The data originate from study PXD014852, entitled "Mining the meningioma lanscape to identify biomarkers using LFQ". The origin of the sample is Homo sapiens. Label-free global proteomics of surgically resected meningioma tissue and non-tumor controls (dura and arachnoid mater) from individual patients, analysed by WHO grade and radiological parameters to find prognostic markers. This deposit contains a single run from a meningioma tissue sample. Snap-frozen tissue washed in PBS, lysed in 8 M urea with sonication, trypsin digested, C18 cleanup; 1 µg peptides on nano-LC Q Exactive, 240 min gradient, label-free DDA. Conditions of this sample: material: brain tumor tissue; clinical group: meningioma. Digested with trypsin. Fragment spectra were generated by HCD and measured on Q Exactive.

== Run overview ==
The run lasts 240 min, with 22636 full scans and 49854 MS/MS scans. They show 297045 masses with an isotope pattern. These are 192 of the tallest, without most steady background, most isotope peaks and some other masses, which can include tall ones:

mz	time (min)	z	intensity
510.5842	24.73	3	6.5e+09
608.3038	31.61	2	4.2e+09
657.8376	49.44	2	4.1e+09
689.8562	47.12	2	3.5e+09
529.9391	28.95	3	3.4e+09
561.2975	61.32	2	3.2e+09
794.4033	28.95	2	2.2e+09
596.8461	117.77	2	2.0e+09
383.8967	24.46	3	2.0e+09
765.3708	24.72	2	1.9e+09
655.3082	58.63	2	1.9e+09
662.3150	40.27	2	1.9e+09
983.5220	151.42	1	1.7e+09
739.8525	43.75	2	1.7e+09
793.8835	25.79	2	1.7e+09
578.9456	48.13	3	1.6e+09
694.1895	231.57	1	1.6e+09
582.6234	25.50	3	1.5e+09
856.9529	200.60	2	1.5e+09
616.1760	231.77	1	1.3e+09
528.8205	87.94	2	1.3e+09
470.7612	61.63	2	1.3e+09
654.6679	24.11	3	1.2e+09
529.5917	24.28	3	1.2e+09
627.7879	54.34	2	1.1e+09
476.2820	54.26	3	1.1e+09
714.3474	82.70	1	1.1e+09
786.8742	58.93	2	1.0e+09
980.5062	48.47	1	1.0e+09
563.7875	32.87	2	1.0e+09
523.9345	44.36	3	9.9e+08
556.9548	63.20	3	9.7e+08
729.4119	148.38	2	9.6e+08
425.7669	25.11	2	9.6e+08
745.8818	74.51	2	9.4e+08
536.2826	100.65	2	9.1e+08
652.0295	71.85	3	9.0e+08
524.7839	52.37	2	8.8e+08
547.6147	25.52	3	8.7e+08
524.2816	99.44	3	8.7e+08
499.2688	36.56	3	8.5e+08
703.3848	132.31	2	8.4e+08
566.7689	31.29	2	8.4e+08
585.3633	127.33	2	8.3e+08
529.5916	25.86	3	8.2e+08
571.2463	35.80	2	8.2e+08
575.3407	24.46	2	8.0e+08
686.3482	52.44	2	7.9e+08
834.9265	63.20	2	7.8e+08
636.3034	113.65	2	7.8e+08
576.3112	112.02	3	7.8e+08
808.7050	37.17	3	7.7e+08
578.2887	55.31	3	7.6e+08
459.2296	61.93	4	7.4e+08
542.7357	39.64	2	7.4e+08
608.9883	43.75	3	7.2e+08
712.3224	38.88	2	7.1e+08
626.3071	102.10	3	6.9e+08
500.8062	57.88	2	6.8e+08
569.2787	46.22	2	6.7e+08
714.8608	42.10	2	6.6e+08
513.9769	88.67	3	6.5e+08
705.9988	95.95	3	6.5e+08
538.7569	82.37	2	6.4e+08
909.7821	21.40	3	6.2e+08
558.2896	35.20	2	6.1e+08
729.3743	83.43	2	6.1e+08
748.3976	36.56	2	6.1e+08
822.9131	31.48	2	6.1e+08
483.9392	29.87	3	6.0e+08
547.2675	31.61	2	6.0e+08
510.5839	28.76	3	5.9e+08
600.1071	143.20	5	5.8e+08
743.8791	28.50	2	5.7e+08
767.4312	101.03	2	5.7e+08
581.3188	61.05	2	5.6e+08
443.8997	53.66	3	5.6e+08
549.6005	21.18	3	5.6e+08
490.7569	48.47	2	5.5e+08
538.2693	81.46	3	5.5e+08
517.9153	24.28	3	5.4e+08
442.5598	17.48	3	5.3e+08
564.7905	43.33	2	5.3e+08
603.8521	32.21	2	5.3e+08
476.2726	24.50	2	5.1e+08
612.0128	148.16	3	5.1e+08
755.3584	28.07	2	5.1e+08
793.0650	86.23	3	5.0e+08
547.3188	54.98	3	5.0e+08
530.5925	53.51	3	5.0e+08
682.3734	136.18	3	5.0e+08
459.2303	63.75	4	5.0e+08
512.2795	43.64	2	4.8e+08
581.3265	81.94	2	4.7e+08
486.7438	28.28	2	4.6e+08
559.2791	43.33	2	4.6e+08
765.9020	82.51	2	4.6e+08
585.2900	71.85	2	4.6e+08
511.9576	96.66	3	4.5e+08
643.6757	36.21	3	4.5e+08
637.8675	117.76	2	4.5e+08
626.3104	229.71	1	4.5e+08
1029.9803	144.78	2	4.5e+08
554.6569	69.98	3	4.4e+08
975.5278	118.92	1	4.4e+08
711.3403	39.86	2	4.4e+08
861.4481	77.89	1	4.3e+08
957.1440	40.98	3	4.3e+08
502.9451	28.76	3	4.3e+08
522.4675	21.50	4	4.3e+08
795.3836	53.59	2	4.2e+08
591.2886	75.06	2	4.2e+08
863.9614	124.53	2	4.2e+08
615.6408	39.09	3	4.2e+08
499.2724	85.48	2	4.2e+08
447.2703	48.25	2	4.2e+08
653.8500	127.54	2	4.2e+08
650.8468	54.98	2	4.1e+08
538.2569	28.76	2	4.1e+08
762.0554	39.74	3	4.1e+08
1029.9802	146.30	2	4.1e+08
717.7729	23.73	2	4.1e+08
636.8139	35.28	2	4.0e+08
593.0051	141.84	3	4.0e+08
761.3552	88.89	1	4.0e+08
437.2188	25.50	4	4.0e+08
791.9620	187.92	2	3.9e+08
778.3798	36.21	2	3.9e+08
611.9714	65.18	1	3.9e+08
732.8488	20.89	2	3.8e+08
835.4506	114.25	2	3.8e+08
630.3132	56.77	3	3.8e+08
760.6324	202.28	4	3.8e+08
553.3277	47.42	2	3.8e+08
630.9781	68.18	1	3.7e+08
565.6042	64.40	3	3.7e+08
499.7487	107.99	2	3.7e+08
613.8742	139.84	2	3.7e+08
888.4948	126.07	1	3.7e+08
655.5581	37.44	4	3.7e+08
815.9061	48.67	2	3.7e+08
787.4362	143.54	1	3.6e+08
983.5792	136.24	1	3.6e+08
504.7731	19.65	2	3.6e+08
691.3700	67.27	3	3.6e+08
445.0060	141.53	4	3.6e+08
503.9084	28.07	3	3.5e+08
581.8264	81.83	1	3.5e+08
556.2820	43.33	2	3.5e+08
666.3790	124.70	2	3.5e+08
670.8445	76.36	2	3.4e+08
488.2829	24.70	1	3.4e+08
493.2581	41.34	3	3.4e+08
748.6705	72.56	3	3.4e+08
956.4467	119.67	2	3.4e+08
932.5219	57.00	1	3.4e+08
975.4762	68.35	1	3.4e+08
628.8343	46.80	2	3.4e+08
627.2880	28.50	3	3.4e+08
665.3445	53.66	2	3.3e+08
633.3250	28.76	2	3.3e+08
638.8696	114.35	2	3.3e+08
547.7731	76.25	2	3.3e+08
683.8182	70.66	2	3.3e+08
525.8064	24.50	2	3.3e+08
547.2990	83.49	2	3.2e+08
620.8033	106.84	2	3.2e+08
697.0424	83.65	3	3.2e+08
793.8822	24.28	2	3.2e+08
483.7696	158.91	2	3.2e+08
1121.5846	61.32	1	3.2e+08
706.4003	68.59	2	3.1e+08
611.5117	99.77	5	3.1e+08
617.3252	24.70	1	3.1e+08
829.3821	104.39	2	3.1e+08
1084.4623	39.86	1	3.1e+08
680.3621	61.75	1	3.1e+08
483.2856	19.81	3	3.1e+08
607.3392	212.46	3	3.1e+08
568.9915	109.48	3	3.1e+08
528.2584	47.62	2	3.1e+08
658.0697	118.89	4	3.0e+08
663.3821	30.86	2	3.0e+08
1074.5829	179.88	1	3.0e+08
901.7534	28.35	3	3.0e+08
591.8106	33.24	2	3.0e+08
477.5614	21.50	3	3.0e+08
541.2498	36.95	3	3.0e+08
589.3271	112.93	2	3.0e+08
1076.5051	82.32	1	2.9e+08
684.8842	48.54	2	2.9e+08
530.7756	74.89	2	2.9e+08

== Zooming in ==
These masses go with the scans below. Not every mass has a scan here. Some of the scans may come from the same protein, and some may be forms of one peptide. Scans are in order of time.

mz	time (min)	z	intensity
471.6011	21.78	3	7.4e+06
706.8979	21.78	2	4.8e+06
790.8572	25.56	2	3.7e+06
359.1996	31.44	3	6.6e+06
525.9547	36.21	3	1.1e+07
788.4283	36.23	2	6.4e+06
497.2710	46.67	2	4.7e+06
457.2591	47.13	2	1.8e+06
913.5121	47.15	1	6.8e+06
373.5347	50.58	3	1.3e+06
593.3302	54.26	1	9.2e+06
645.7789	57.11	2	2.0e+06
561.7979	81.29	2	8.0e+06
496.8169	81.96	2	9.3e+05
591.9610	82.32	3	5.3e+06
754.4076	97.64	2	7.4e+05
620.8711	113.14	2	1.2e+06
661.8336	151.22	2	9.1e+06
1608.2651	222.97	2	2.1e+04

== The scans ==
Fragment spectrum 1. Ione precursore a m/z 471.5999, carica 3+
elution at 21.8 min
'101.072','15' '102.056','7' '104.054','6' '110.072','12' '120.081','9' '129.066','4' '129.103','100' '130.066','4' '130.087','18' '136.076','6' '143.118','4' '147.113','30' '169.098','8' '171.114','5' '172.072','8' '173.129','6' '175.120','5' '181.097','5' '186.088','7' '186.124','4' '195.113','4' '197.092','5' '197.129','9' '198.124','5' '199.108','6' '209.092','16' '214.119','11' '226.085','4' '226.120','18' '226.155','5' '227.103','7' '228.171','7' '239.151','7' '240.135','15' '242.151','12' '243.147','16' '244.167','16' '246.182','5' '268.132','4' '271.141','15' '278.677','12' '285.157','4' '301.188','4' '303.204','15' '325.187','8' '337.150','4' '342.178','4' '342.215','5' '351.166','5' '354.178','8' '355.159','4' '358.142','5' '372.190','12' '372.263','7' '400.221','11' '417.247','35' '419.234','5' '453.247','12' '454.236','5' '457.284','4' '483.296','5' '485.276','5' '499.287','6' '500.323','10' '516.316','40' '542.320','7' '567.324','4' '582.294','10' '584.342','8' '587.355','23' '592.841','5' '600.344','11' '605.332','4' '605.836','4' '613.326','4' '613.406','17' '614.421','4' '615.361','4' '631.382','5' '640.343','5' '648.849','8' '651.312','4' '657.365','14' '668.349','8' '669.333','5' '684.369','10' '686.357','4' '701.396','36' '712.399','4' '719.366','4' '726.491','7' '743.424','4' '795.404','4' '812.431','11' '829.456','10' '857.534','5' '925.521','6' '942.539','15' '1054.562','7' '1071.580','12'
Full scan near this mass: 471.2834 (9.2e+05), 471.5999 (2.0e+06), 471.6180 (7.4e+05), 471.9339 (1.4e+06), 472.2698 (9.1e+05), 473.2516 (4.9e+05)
Matched peaks:
y1	147.113
y2	246.182
y3	303.204
y4	417.247
y5	516.316
y6	587.355
y7	701.396
y8	829.456
y9	942.539
y10	1071.580
y11++	600.344
y12++	657.365
b2	214.119
b3	342.215
b5	584.342
b6	712.399
y1-H2O	129.103
y1-NH3	130.087
y2-H2O	228.171
y4-NH3	400.221
y5-NH3	499.287
y7-NH3	684.369
y8-NH3	812.431
y9-NH3	925.521
y10-NH3	1054.562
y12-NH3++	648.849
b2-NH3	197.092
b3-NH3	325.187
b4-H2O	453.247
b4-NH3	454.236
a2	186.124
internal AV-CO	143.118
internal AV	171.114
internal NG	172.072
internal NA	186.088
internal IQ	242.151
internal NK	243.147
internal VNG	271.141
internal NAV	285.157
internal AVNG	342.178
internal NKE-H2O	354.178
internal NKE	372.190
internal NKEI	485.276
immonium Q	101.072
immonium E	102.056
Peptide: VNKEIQNAVNGVK
Probability: 99%
From: Clusterin (CLU, P10909)

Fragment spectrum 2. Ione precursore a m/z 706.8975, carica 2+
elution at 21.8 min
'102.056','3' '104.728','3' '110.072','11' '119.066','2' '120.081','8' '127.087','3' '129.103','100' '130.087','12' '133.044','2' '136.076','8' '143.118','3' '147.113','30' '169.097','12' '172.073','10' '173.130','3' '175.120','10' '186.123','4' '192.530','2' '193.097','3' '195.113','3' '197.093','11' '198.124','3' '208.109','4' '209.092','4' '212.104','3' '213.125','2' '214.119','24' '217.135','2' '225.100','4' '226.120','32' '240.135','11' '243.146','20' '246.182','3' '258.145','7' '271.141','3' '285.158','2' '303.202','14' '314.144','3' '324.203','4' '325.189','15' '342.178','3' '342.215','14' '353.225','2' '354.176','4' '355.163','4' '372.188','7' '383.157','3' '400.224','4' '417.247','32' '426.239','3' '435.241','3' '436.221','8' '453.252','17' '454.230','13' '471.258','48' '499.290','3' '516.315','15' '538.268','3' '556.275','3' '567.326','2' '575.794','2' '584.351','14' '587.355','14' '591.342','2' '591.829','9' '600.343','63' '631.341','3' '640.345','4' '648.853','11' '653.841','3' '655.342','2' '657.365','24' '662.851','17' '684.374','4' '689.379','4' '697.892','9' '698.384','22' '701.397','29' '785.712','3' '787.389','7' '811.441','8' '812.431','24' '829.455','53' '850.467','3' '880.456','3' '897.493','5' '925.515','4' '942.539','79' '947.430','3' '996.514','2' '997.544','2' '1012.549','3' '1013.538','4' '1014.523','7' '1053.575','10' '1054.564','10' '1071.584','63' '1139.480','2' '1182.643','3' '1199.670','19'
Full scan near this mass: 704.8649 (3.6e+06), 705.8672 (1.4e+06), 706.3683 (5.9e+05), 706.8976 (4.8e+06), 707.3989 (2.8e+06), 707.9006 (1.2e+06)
The same neutral mass as scan 1, in a different charge state and at about the same time. Shared peaks include that scan's y5, y6, y7, y8, y9, y10, y11++ and y12++.
Matched peaks:
y1	147.113
y2	246.182
y3	303.202
y4	417.247
y5	516.315
y6	587.355
y7	701.397
y8	829.455
y9	942.539
y10	1071.584
y11	1199.670
y11++	600.343
y12++	657.365
b2	214.119
b3	342.215
b4	471.258
y1-H2O	129.103
y1-NH3	130.087
y4-NH3	400.224
y5-NH3	499.290
y7-NH3	684.374
y8-NH3	812.431
y9-NH3	925.515
y10-H2O	1053.575
y10-NH3	1054.564
y11-NH3	1182.643
y11-H2O++	591.342
y11-NH3++	591.829
y12-NH3++	648.853
b2-NH3	197.093
b3-H2O	324.203
b3-NH3	325.189
b4-H2O	453.252
b4-NH3	454.230
b8-NH3	880.456
b11-NH3++	575.794
a2	186.123
precursor-H2O++	697.892
precursor-NH3++	698.384
internal NG	172.073
internal KE-H2O	240.135
internal NK	243.146
internal KE	258.145
internal VNG	271.141
internal NAV	285.158
internal QNA	314.144
internal AVNG	342.178
internal NKE-H2O	354.176
internal NKE	372.188
immonium E	102.056
Peptide: VNKEIQNAVNGVK
Probability: 99%
From: Clusterin (CLU, P10909)

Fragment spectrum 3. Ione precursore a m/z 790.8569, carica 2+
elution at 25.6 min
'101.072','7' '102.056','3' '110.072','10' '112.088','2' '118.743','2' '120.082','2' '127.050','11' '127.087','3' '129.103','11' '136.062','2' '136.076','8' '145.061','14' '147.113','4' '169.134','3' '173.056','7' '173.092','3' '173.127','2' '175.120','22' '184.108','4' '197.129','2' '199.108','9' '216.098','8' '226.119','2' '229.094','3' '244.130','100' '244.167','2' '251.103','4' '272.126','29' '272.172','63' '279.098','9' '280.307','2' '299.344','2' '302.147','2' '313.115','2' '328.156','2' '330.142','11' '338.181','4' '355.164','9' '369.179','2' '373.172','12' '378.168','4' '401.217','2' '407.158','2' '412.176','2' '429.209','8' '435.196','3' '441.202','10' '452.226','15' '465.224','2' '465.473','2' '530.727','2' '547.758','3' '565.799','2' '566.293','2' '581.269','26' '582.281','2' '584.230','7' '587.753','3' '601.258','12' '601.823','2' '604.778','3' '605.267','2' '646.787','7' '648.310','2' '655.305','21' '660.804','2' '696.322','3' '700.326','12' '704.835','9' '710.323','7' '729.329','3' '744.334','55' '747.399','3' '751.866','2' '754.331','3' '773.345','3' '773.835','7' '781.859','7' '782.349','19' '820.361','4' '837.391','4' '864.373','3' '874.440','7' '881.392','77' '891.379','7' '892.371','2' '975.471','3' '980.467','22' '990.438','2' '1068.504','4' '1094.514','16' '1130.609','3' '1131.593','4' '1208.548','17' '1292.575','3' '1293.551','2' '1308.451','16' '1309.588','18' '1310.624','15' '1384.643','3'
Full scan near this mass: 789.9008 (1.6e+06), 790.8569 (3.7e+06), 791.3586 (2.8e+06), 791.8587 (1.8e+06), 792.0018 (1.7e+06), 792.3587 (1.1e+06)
Matched peaks:
y1	175.120
y2	338.181
y3	452.226
y4	581.269
y5	744.334
y6	881.392
y6++	441.202
y7	980.467
y8	1094.514
y8++	547.758
y9	1208.548
y9++	604.778
y10	1309.588
y10++	655.305
y11++	704.835
b1	173.056
b2	272.126
b3	373.172
b5	601.258
b6	700.326
b7	837.391
y3-NH3	435.196
y6-NH3	864.373
y10-NH3	1292.575
y10-NH3++	646.787
y11-NH3++	696.322
b3-H2O	355.164
b5-NH3	584.230
b7-NH3	820.361
a1	145.061
a2	244.130
precursor-H2O++	781.859
precursor-NH3++	782.349
internal TN	216.098
internal NN	229.094
internal TNN	330.142
internal YEN	407.158
internal VTNN	429.209
internal NNVH	465.224
immonium E	102.056
immonium H	110.072
immonium R-NH3	112.088
immonium Y	136.076
Peptide: [Carbamidomethyl]-DVTNNVHYENYR
Probability: 85%
Competing matches: D[Carbamidomethyl]VTNNVHYENYR - 5%
From: Septin-7 (SEPTIN7, Q16181)

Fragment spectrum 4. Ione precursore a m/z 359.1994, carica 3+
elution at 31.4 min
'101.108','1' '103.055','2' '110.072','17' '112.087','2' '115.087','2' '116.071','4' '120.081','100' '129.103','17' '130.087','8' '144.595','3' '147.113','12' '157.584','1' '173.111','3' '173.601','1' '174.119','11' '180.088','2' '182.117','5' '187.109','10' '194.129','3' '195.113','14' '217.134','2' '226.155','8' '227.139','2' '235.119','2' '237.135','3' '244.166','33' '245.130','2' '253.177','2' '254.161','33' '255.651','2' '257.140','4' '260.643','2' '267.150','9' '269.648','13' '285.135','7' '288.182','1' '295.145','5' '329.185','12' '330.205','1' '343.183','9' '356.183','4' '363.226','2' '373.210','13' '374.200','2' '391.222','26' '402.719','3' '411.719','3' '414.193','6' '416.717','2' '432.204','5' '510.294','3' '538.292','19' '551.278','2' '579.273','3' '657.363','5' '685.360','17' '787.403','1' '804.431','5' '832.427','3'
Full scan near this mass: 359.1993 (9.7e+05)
Matched peaks:
y1	147.113
y2	244.166
y6++	411.719
b2	254.161
b3	391.222
b4	538.292
b4++	269.648
b5	685.360
b5++	343.183
b6	832.427
b6++	416.717
y1-H2O	129.103
y1-NH3	130.087
y2-H2O	226.155
y2-NH3	227.139
b2-NH3	237.135
b3-H2O	373.210
b3-H2O++	187.109
b4-H2O++	260.643
a3	363.226
a4	510.294
a5	657.363
a6	804.431
internal FP-CO	217.134
internal PH	235.119
internal FP	245.130
internal HF-CO	257.140
internal FF-CO	267.150
internal HF	285.135
internal FF	295.145
internal HFF	432.204
internal HFFF	579.273
immonium K	101.108
immonium H	110.072
immonium R-NH3	112.087
immonium F	120.081
Peptide: RPHFFFPK
Probability: 99%
From: Clusterin (CLU, P10909)

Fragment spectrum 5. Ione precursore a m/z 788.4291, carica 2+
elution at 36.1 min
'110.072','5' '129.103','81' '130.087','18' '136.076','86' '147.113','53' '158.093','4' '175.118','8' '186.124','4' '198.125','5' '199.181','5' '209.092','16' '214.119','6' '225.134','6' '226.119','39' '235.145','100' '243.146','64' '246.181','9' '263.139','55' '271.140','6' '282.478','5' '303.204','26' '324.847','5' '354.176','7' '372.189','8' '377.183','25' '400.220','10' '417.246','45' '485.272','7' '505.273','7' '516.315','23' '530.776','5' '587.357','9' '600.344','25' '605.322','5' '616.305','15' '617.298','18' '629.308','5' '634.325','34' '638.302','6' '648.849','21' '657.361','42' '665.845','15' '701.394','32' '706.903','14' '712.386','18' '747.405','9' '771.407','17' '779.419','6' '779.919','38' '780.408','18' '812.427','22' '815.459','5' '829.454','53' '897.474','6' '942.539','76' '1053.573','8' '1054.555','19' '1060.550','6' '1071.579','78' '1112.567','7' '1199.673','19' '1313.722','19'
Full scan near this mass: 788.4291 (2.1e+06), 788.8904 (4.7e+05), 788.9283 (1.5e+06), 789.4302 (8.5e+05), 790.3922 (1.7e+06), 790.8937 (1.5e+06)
Relative to scan 2, this peptide measures about 163.06 Da heavier. The peaks in common include that scan's y6, y7, y8, y9, y10, y11, y11++ and y12++. Moved by the same mass: scan 2's b2 to 377.183 (b3 here), b3 to 505.273 (b4 here), b4 to 634.325 (b5 here).
Matched peaks:
y1	147.113
y2	246.181
y3	303.204
y4	417.246
y5	516.315
y6	587.357
y7	701.394
y8	829.454
y9	942.539
y10	1071.579
y11	1199.673
y11++	600.344
y12	1313.722
y12++	657.361
y13++	706.903
b2	263.139
b3	377.183
b4	505.273
b5	634.325
b6	747.405
b9	1060.550
b9++	530.776
b12++	665.845
y1-H2O	129.103
y1-NH3	130.087
y4-NH3	400.220
y8-NH3	812.427
y10-H2O	1053.573
y10-NH3	1054.555
y12-NH3++	648.849
b5-H2O	616.305
b5-NH3	617.298
a2	235.145
precursor-H2O++	779.419
precursor-NH3++	779.919
internal VN-CO	186.124
internal VN	214.119
internal NK	243.146
internal VNG	271.140
internal NKE-H2O	354.176
internal NKE	372.189
internal NKEI	485.272
immonium Y	136.076
Peptide: YVNKEIQNAVNGVK
Probability: 99%
From: Clusterin (CLU, P10909)

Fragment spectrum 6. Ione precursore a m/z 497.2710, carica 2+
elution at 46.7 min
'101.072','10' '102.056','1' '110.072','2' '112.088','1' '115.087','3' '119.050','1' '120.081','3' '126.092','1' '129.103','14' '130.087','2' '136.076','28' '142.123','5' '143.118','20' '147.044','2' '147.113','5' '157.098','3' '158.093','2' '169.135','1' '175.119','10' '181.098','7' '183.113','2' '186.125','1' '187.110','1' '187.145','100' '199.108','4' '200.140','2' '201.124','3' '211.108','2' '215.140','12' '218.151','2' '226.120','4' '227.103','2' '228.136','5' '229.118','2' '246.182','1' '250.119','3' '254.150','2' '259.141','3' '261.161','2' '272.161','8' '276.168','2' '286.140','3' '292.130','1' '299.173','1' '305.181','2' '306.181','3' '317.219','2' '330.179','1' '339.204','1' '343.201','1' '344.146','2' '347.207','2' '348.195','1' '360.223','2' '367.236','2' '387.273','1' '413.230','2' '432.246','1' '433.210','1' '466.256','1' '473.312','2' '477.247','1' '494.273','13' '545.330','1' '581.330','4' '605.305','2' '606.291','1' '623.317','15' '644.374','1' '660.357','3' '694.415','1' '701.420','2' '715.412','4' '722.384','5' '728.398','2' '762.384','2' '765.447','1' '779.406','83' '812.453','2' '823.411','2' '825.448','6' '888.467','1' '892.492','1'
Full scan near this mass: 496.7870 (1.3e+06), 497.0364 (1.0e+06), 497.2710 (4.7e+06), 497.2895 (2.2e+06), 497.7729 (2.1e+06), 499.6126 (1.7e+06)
Matched peaks:
y1	175.119
y2	276.168
y3	347.207
y4	494.273
y5	623.317
y6	722.384
y7	779.406
y8	892.492
b2	215.140
b3	272.161
y1-NH3	158.093
y2-NH3	259.141
y3-NH3	330.179
y4-NH3	477.247
y5-H2O	605.305
y5-NH3	606.291
y7-NH3	762.384
b3-H2O	254.150
a2	187.145
internal GV-CO	129.103
internal GV	157.098
internal VE-CO	201.124
internal VE-H2O	211.108
internal VE	229.118
internal GVE	286.140
internal GVEF	433.210
immonium E	102.056
immonium R-NH3	112.088
immonium F	120.081
Peptide: TIGVEFATR
Probability: 99%
From: Ras-related protein Rab-11B (RAB11B, Q15907) (or a close relative)

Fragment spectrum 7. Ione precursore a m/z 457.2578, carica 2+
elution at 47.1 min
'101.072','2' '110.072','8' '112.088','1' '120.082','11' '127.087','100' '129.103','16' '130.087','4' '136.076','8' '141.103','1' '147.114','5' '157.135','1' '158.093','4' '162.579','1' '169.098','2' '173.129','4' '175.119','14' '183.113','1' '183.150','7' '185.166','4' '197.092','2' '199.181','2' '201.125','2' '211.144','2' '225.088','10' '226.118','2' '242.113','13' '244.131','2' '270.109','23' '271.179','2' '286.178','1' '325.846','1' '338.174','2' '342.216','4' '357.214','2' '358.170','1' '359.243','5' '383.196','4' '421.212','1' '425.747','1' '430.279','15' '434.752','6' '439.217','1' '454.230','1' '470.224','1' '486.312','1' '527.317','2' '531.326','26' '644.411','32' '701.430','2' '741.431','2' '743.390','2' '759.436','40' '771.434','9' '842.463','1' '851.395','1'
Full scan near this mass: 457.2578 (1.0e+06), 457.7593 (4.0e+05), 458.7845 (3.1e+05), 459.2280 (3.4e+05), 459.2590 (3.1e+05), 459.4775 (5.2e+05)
Matched peaks:
y1	175.119
y5	531.326
y6	644.411
y7	759.436
b3	270.109
b4	383.196
y1-NH3	158.093
y7-H2O	741.431
a2	127.087
a3	242.113
internal SI-CO	173.129
internal SI-H2O	183.113
internal SI	201.125
internal VSIG	357.214
immonium R-NH3	112.088
Peptide: PGDIVSIGR
Probability: 90%
From: Endoplasmic reticulum transmembrane helix translocase (ATP13A1, Q9HD20)

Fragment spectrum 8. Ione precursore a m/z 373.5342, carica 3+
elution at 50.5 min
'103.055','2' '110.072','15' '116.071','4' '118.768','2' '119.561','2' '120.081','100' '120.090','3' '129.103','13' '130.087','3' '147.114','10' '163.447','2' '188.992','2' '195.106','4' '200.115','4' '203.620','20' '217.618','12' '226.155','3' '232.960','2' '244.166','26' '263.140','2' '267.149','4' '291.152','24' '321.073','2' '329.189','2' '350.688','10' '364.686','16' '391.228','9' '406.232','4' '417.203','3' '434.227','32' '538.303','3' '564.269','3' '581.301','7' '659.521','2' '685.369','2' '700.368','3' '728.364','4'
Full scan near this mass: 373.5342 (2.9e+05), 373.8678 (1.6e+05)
Compared with scan 4, this peptide measures about 43.00 Da heavier. The peaks in common include that scan's y1 and y2. Shifted by that mass, divided by the ion's charge: that scan's b3 to 434.227, b4 to 581.301, b4++ to 291.152, b5 to 728.364, b5++ to 364.686.
Matched peaks:
y1	147.114
y2	244.166
y4	538.303
y5	685.369
b1	200.115
b3	434.227
b3++	217.618
b4	581.301
b4++	291.152
b5	728.364
b5++	364.686
y1-H2O	129.103
y1-NH3	130.087
y2-H2O	226.155
b3-NH3	417.203
b4-NH3	564.269
a3	406.232
a5	700.368
immonium H	110.072
immonium F	120.081
Peptide: [Carbamyl]-RPHFFFPK
Probability: 90%
From: Clusterin (CLU, P10909)

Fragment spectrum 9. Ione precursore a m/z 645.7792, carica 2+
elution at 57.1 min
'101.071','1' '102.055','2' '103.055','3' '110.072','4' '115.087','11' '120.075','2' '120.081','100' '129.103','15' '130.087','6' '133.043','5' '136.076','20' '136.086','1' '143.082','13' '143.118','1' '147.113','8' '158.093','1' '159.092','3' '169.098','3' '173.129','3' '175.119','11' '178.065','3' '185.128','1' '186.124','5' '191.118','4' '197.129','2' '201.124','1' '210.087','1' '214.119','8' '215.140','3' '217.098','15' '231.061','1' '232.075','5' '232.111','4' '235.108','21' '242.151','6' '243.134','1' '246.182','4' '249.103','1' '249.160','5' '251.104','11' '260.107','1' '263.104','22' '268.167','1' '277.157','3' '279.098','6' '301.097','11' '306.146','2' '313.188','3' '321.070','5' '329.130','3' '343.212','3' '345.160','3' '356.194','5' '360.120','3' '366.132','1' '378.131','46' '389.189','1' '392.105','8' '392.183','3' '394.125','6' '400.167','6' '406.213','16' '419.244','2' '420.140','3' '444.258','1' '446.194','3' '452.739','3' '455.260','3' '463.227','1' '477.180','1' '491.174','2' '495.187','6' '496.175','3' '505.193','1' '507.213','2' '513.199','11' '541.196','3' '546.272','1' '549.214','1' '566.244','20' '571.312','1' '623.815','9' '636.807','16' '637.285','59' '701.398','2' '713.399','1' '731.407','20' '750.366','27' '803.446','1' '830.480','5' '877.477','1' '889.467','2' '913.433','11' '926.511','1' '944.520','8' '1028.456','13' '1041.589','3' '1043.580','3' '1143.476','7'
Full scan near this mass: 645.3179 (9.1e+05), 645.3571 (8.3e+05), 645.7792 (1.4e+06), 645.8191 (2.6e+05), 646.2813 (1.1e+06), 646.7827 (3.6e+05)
Matched peaks:
y1	147.113
y2	246.182
y3	406.213
y4	566.244
y5	637.285
y6	750.366
y7	913.433
y8	1028.456
y9	1143.476
b2	263.104
b3	378.131
b4	541.196
y1-H2O	129.103
y1-NH3	130.087
y3-NH3	389.189
y4-NH3	549.214
b3-H2O	360.120
a2	235.108
a4	513.199
internal IA	185.128
internal DD	231.061
internal AC[Carbamidomethyl]	232.075
internal C[Carbamidomethyl]V-CO	232.111
internal YI-CO	249.160
internal DY-CO	251.104
internal C[Carbamidomethyl]V	260.107
internal YI	277.157
internal DY	279.098
internal C[Carbamidomethyl]C[Carbamidomethyl]	321.070
internal IAC[Carbamidomethyl]	345.160
internal AC[Carbamidomethyl]C[Carbamidomethyl]	392.105
internal DYI	392.183
internal DDY	394.125
internal C[Carbamidomethyl]C[Carbamidomethyl]V	420.140
internal AC[Carbamidomethyl]C[Carbamidomethyl]V	491.174
internal IAC[Carbamidomethyl]C[Carbamidomethyl]	505.193
internal DDYI	507.213
immonium F	120.081
immonium C(cam)	133.043
immonium Y	136.076
Peptide: FDDYIAC[Carbamidomethyl]C[Carbamidomethyl]VK
Probability: 99%
From: Sorcin (SRI, P30626)

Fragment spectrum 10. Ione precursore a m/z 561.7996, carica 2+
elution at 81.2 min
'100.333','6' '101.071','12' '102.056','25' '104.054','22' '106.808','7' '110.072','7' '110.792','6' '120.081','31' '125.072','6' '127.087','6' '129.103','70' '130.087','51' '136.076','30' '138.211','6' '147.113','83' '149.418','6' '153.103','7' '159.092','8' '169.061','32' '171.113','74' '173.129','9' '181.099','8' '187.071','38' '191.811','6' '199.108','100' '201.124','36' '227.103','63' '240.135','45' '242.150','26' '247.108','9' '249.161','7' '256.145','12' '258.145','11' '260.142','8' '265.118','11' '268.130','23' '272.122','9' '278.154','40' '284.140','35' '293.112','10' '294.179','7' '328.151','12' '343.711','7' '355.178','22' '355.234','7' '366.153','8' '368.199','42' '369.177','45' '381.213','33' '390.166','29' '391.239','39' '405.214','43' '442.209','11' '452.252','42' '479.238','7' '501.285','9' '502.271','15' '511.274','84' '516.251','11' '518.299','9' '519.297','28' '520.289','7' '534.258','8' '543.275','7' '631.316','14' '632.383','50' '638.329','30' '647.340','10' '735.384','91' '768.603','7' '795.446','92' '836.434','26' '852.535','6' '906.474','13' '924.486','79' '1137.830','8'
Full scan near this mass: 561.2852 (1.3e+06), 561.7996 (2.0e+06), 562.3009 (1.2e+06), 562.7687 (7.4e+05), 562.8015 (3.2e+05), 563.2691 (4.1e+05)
Matched peaks:
y1	147.113
y2	278.154
y3	391.239
y4	519.297
y5	632.383
y6	795.446
y7	924.486
y8++	511.274
b2	199.108
b3	328.151
y1-H2O	129.103
y1-NH3	130.087
y2-H2O	260.142
y4-H2O	501.285
y4-NH3	502.271
y7-H2O	906.474
b2-H2O	181.099
a2	171.113
internal PE	227.103
internal LQ	242.150
internal EY-CO	265.118
internal EY	293.112
internal LQL	355.234
internal PEY	390.166
internal YLQ	405.214
internal YLQL	518.299
internal EYLQ	534.258
immonium Q	101.071
immonium E	102.056
immonium M	104.054
immonium Y	136.076
Peptide: TPEYLQLMK
Probability: 99%
From: Erlin-2 (ERLIN2, O94905)

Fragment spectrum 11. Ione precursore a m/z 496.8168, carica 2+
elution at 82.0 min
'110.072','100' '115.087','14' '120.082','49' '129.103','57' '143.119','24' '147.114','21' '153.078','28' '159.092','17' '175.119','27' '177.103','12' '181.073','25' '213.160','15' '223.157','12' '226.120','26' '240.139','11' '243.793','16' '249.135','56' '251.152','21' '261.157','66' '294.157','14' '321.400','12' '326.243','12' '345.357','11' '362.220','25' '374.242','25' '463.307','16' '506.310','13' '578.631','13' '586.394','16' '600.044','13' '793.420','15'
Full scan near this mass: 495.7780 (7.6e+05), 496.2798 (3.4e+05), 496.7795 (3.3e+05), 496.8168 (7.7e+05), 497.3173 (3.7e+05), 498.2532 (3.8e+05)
Matched peaks:
y1	147.114
y2	261.157
y3	374.242
y5	586.394
b1	181.073
b2	294.157
b4	506.310
y1-H2O	129.103
a1	153.078
internal LIV	326.243
immonium H	110.072
Peptide: [Carbamyl]-HLIVLINK
Probability: 90%
From: Eukaryotic peptide chain release factor GTP-binding subunit ERF3A (GSPT1, P15170) (or a close relative)

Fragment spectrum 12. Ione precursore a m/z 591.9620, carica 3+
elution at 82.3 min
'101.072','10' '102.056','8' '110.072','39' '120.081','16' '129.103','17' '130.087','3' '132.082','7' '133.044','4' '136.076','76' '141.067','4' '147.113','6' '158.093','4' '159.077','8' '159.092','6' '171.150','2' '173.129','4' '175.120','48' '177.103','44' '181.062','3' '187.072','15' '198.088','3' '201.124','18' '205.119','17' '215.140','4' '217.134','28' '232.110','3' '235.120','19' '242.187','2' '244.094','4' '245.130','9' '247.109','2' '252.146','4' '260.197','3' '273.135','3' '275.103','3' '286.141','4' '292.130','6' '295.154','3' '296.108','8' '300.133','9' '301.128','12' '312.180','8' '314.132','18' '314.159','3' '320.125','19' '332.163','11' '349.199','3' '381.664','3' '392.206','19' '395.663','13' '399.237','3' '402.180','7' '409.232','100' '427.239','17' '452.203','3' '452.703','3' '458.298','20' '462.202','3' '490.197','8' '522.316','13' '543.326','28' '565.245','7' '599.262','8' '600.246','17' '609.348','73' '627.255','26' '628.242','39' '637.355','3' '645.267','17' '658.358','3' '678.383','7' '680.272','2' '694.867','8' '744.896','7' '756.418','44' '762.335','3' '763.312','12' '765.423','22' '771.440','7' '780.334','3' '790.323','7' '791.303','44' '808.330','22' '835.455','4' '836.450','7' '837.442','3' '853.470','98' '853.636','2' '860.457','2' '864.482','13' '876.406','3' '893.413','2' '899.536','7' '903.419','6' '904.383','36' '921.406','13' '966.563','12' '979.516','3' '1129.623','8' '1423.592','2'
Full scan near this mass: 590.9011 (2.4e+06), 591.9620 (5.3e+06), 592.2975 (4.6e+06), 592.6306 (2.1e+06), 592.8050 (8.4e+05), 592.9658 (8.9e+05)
Matched peaks:
y1	175.120
y2	312.180
y3	409.232
y3++	205.119
y4	522.316
y5	609.348
y6	756.418
y7	853.470
y7++	427.239
y8	966.563
y9	1129.623
b2	244.094
b5	645.267
b6	808.330
b7	921.406
y1-NH3	158.093
y2-NH3	295.154
y3-NH3	392.206
y7-H2O	835.455
y7-NH3	836.450
b4-H2O	490.197
b5-H2O	627.255
b5-NH3	628.242
b5-H2O++	314.132
b6-H2O	790.323
b6-NH3	791.303
b6-H2O++	395.663
b7-NH3	904.383
b7-H2O++	452.203
a1	101.072
a6	780.334
a7	893.413
internal SL-CO	173.129
internal SL	201.124
internal PF-CO	217.134
internal PH	235.120
internal PF	245.130
internal PFS	332.163
internal TYH	402.180
internal TYHY	565.245
immonium H	110.072
immonium F	120.081
immonium Y	136.076
b7-H2O++ isotope	452.703
Peptide: QDTYHYLPFSLPHR
Probability: 99%
From: Clusterin (CLU, P10909)

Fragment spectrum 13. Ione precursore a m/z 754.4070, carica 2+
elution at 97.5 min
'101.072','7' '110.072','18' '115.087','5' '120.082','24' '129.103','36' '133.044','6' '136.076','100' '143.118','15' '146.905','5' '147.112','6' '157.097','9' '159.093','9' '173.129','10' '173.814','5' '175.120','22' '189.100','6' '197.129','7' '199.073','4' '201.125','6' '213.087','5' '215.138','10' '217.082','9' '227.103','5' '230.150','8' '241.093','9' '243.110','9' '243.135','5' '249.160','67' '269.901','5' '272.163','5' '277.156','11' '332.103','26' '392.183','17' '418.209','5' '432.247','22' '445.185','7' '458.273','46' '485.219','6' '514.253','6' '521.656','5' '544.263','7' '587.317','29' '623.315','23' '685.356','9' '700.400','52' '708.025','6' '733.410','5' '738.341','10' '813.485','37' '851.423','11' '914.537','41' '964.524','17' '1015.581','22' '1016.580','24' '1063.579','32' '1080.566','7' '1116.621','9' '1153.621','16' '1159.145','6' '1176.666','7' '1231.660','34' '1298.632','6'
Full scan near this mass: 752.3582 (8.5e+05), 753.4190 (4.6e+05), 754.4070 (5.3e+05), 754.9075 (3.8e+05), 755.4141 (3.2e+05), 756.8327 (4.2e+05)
Matched peaks:
y1	175.120
y4	458.273
y5	587.317
y6	700.400
y7	813.485
y8	914.537
y9	1015.581
y10	1116.621
y11	1231.660
b2	277.156
b3	392.183
a2	249.160
internal PV	197.129
internal DT-H2O	199.073
internal TL	215.138
internal DT	217.082
internal EP	227.103
internal IE	243.135
immonium Y	136.076
y9 isotope	1016.580
Peptide: YLDTTTLIEPVSR
Probability: 99%
From: Adapter molecule crk (CRK, P46108)

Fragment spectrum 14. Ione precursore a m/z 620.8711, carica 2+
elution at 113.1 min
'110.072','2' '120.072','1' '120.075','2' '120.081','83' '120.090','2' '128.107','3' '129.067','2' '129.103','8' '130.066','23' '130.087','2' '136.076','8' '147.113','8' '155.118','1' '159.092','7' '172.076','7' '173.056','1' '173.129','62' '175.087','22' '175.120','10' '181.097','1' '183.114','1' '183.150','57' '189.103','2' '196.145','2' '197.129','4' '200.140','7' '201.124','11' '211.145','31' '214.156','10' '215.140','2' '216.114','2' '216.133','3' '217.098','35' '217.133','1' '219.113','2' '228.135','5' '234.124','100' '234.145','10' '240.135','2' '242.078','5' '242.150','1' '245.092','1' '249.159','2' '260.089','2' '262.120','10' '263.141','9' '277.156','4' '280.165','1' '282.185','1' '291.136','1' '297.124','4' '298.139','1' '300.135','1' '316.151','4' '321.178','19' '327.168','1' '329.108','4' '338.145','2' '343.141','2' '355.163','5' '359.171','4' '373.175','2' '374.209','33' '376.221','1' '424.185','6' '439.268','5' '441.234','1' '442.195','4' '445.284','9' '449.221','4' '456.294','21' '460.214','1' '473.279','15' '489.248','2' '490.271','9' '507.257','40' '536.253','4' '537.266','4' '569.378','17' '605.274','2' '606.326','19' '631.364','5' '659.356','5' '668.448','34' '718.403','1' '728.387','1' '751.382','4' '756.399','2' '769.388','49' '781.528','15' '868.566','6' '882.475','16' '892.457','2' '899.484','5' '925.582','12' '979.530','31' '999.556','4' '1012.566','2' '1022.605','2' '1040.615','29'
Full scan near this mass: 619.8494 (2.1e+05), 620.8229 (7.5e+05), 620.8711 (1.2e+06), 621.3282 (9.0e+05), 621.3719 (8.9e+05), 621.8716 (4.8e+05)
Matched peaks:
y1	175.120
y4	456.294
y5	569.378
y6	668.448
y7	781.528
y8	868.566
y9	925.582
y10	1040.615
b2	201.124
b3	316.151
b4	373.175
y4-NH3	439.268
y10-H2O	1022.605
b2-H2O	183.114
b3-H2O	298.139
b4-H2O	355.163
b5-H2O	442.195
a2	173.129
internal DGS-H2O	242.078
internal DGS	260.089
Peptide: SIDGSIVLPLAR
Probability: 99%
From: Endoplasmic reticulum transmembrane helix translocase (ATP13A1, Q9HD20)

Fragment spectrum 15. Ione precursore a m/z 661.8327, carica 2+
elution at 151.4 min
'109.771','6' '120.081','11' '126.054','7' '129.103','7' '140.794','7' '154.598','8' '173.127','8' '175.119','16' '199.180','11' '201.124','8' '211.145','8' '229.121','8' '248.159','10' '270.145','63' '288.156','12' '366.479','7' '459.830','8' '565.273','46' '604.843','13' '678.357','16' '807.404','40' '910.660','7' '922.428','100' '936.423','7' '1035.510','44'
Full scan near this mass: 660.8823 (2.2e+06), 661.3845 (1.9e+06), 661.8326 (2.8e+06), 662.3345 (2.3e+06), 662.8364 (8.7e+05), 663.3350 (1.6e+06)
Matched peaks:
y1	175.119
y4	565.273
y5	678.357
y6	807.404
y7	922.428
y8	1035.510
b3	288.156
b3-H2O	270.145
internal SI-CO	173.127
internal SI	201.124
immonium F	120.081
Peptide: SSIIDELFQDR
Probability: 99%
From: Clusterin (CLU, P10909)

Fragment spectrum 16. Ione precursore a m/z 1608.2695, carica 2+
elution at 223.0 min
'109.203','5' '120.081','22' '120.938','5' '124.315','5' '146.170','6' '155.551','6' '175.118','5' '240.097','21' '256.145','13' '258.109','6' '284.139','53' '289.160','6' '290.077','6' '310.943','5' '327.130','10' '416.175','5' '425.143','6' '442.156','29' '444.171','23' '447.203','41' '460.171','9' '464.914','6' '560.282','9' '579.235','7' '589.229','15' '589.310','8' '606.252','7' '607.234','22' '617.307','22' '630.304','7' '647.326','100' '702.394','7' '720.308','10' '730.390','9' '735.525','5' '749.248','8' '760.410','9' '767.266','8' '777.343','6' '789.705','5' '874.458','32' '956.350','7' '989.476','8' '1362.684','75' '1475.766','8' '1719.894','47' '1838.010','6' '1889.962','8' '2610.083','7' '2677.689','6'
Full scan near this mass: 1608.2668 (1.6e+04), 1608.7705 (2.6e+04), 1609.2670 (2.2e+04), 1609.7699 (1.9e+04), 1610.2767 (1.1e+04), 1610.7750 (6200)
Matched peaks:
y1	175.118
y2	289.160
y5	647.326
y6	760.410
y7	874.458
y8	989.476
y11	1362.684
y12	1475.766
y14	1719.894
y16	1889.962
b2	258.109
b4	460.171
b5	607.234
b6	767.266
y5-NH3	630.304
b2-H2O	240.097
b3-H2O	327.130
b4-H2O	442.156
b5-H2O	589.229
b6-H2O	749.248
internal PW-CO	256.145
internal PW	284.139
internal C[Carbamidomethyl]PW	444.171
internal PWY	447.203
internal PWYI	560.282
internal PWYIG	617.307
internal PWYIGL	730.390
immonium F	120.081
Peptide: EQSDFC[Carbamidomethyl]PWYIGLPFIPYLDNLPNFNR
Probability: 99%
From: Eukaryotic peptide chain release factor GTP-binding subunit ERF3A (GSPT1, P15170)

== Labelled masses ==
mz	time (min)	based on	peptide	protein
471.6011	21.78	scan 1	VNKEIQNAVNGVK	CLU
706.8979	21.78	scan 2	VNKEIQNAVNGVK	CLU
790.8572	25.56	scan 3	[Carbamidomethyl]-DVTNNVHYENYR (site uncertain)	SEPTIN7
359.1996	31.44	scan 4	RPHFFFPK	CLU
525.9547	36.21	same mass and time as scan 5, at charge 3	YVNKEIQNAVNGVK	CLU
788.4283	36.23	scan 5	YVNKEIQNAVNGVK	CLU
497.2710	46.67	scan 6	TIGVEFATR	RAB11B (or a close relative)
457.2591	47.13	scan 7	PGDIVSIGR	ATP13A1
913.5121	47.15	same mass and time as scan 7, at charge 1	PGDIVSIGR	ATP13A1
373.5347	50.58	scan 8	[Carbamyl]-RPHFFFPK	CLU
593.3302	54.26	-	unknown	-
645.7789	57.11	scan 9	FDDYIAC[Carbamidomethyl]C[Carbamidomethyl]VK	SRI
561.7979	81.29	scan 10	TPEYLQLMK	ERLIN2
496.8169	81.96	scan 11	[Carbamyl]-HLIVLINK	GSPT1 (or a close relative)
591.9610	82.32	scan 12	QDTYHYLPFSLPHR	CLU
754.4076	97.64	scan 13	YLDTTTLIEPVSR	CRK
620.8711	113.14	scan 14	SIDGSIVLPLAR	ATP13A1
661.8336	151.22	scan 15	SSIIDELFQDR	CLU
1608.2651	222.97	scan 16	EQSDFC[Carbamidomethyl]PWYIGLPFIPYLDNLPNFNR	GSPT1

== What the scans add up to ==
- Scans 1, 2, 4, 5, 8, 12 and 15: 5 peptides of Clusterin (CLU, P10909). These scans cover residues 41-54, 184-194 and 201-222 of its 449 residues.
- Scans 7 and 14: 2 peptides of Endoplasmic reticulum transmembrane helix translocase (ATP13A1, Q9HD20). These scans cover residues 319-327 and 786-797 of its 1204 residues.
- Scans 11 and 16: 2 peptides of Eukaryotic peptide chain release factor GTP-binding subunit ERF3A (GSPT1, P15170). These scans cover residues 214-221 and 271-296 of its 499 residues. 1 of the peptides could also come from a close relative.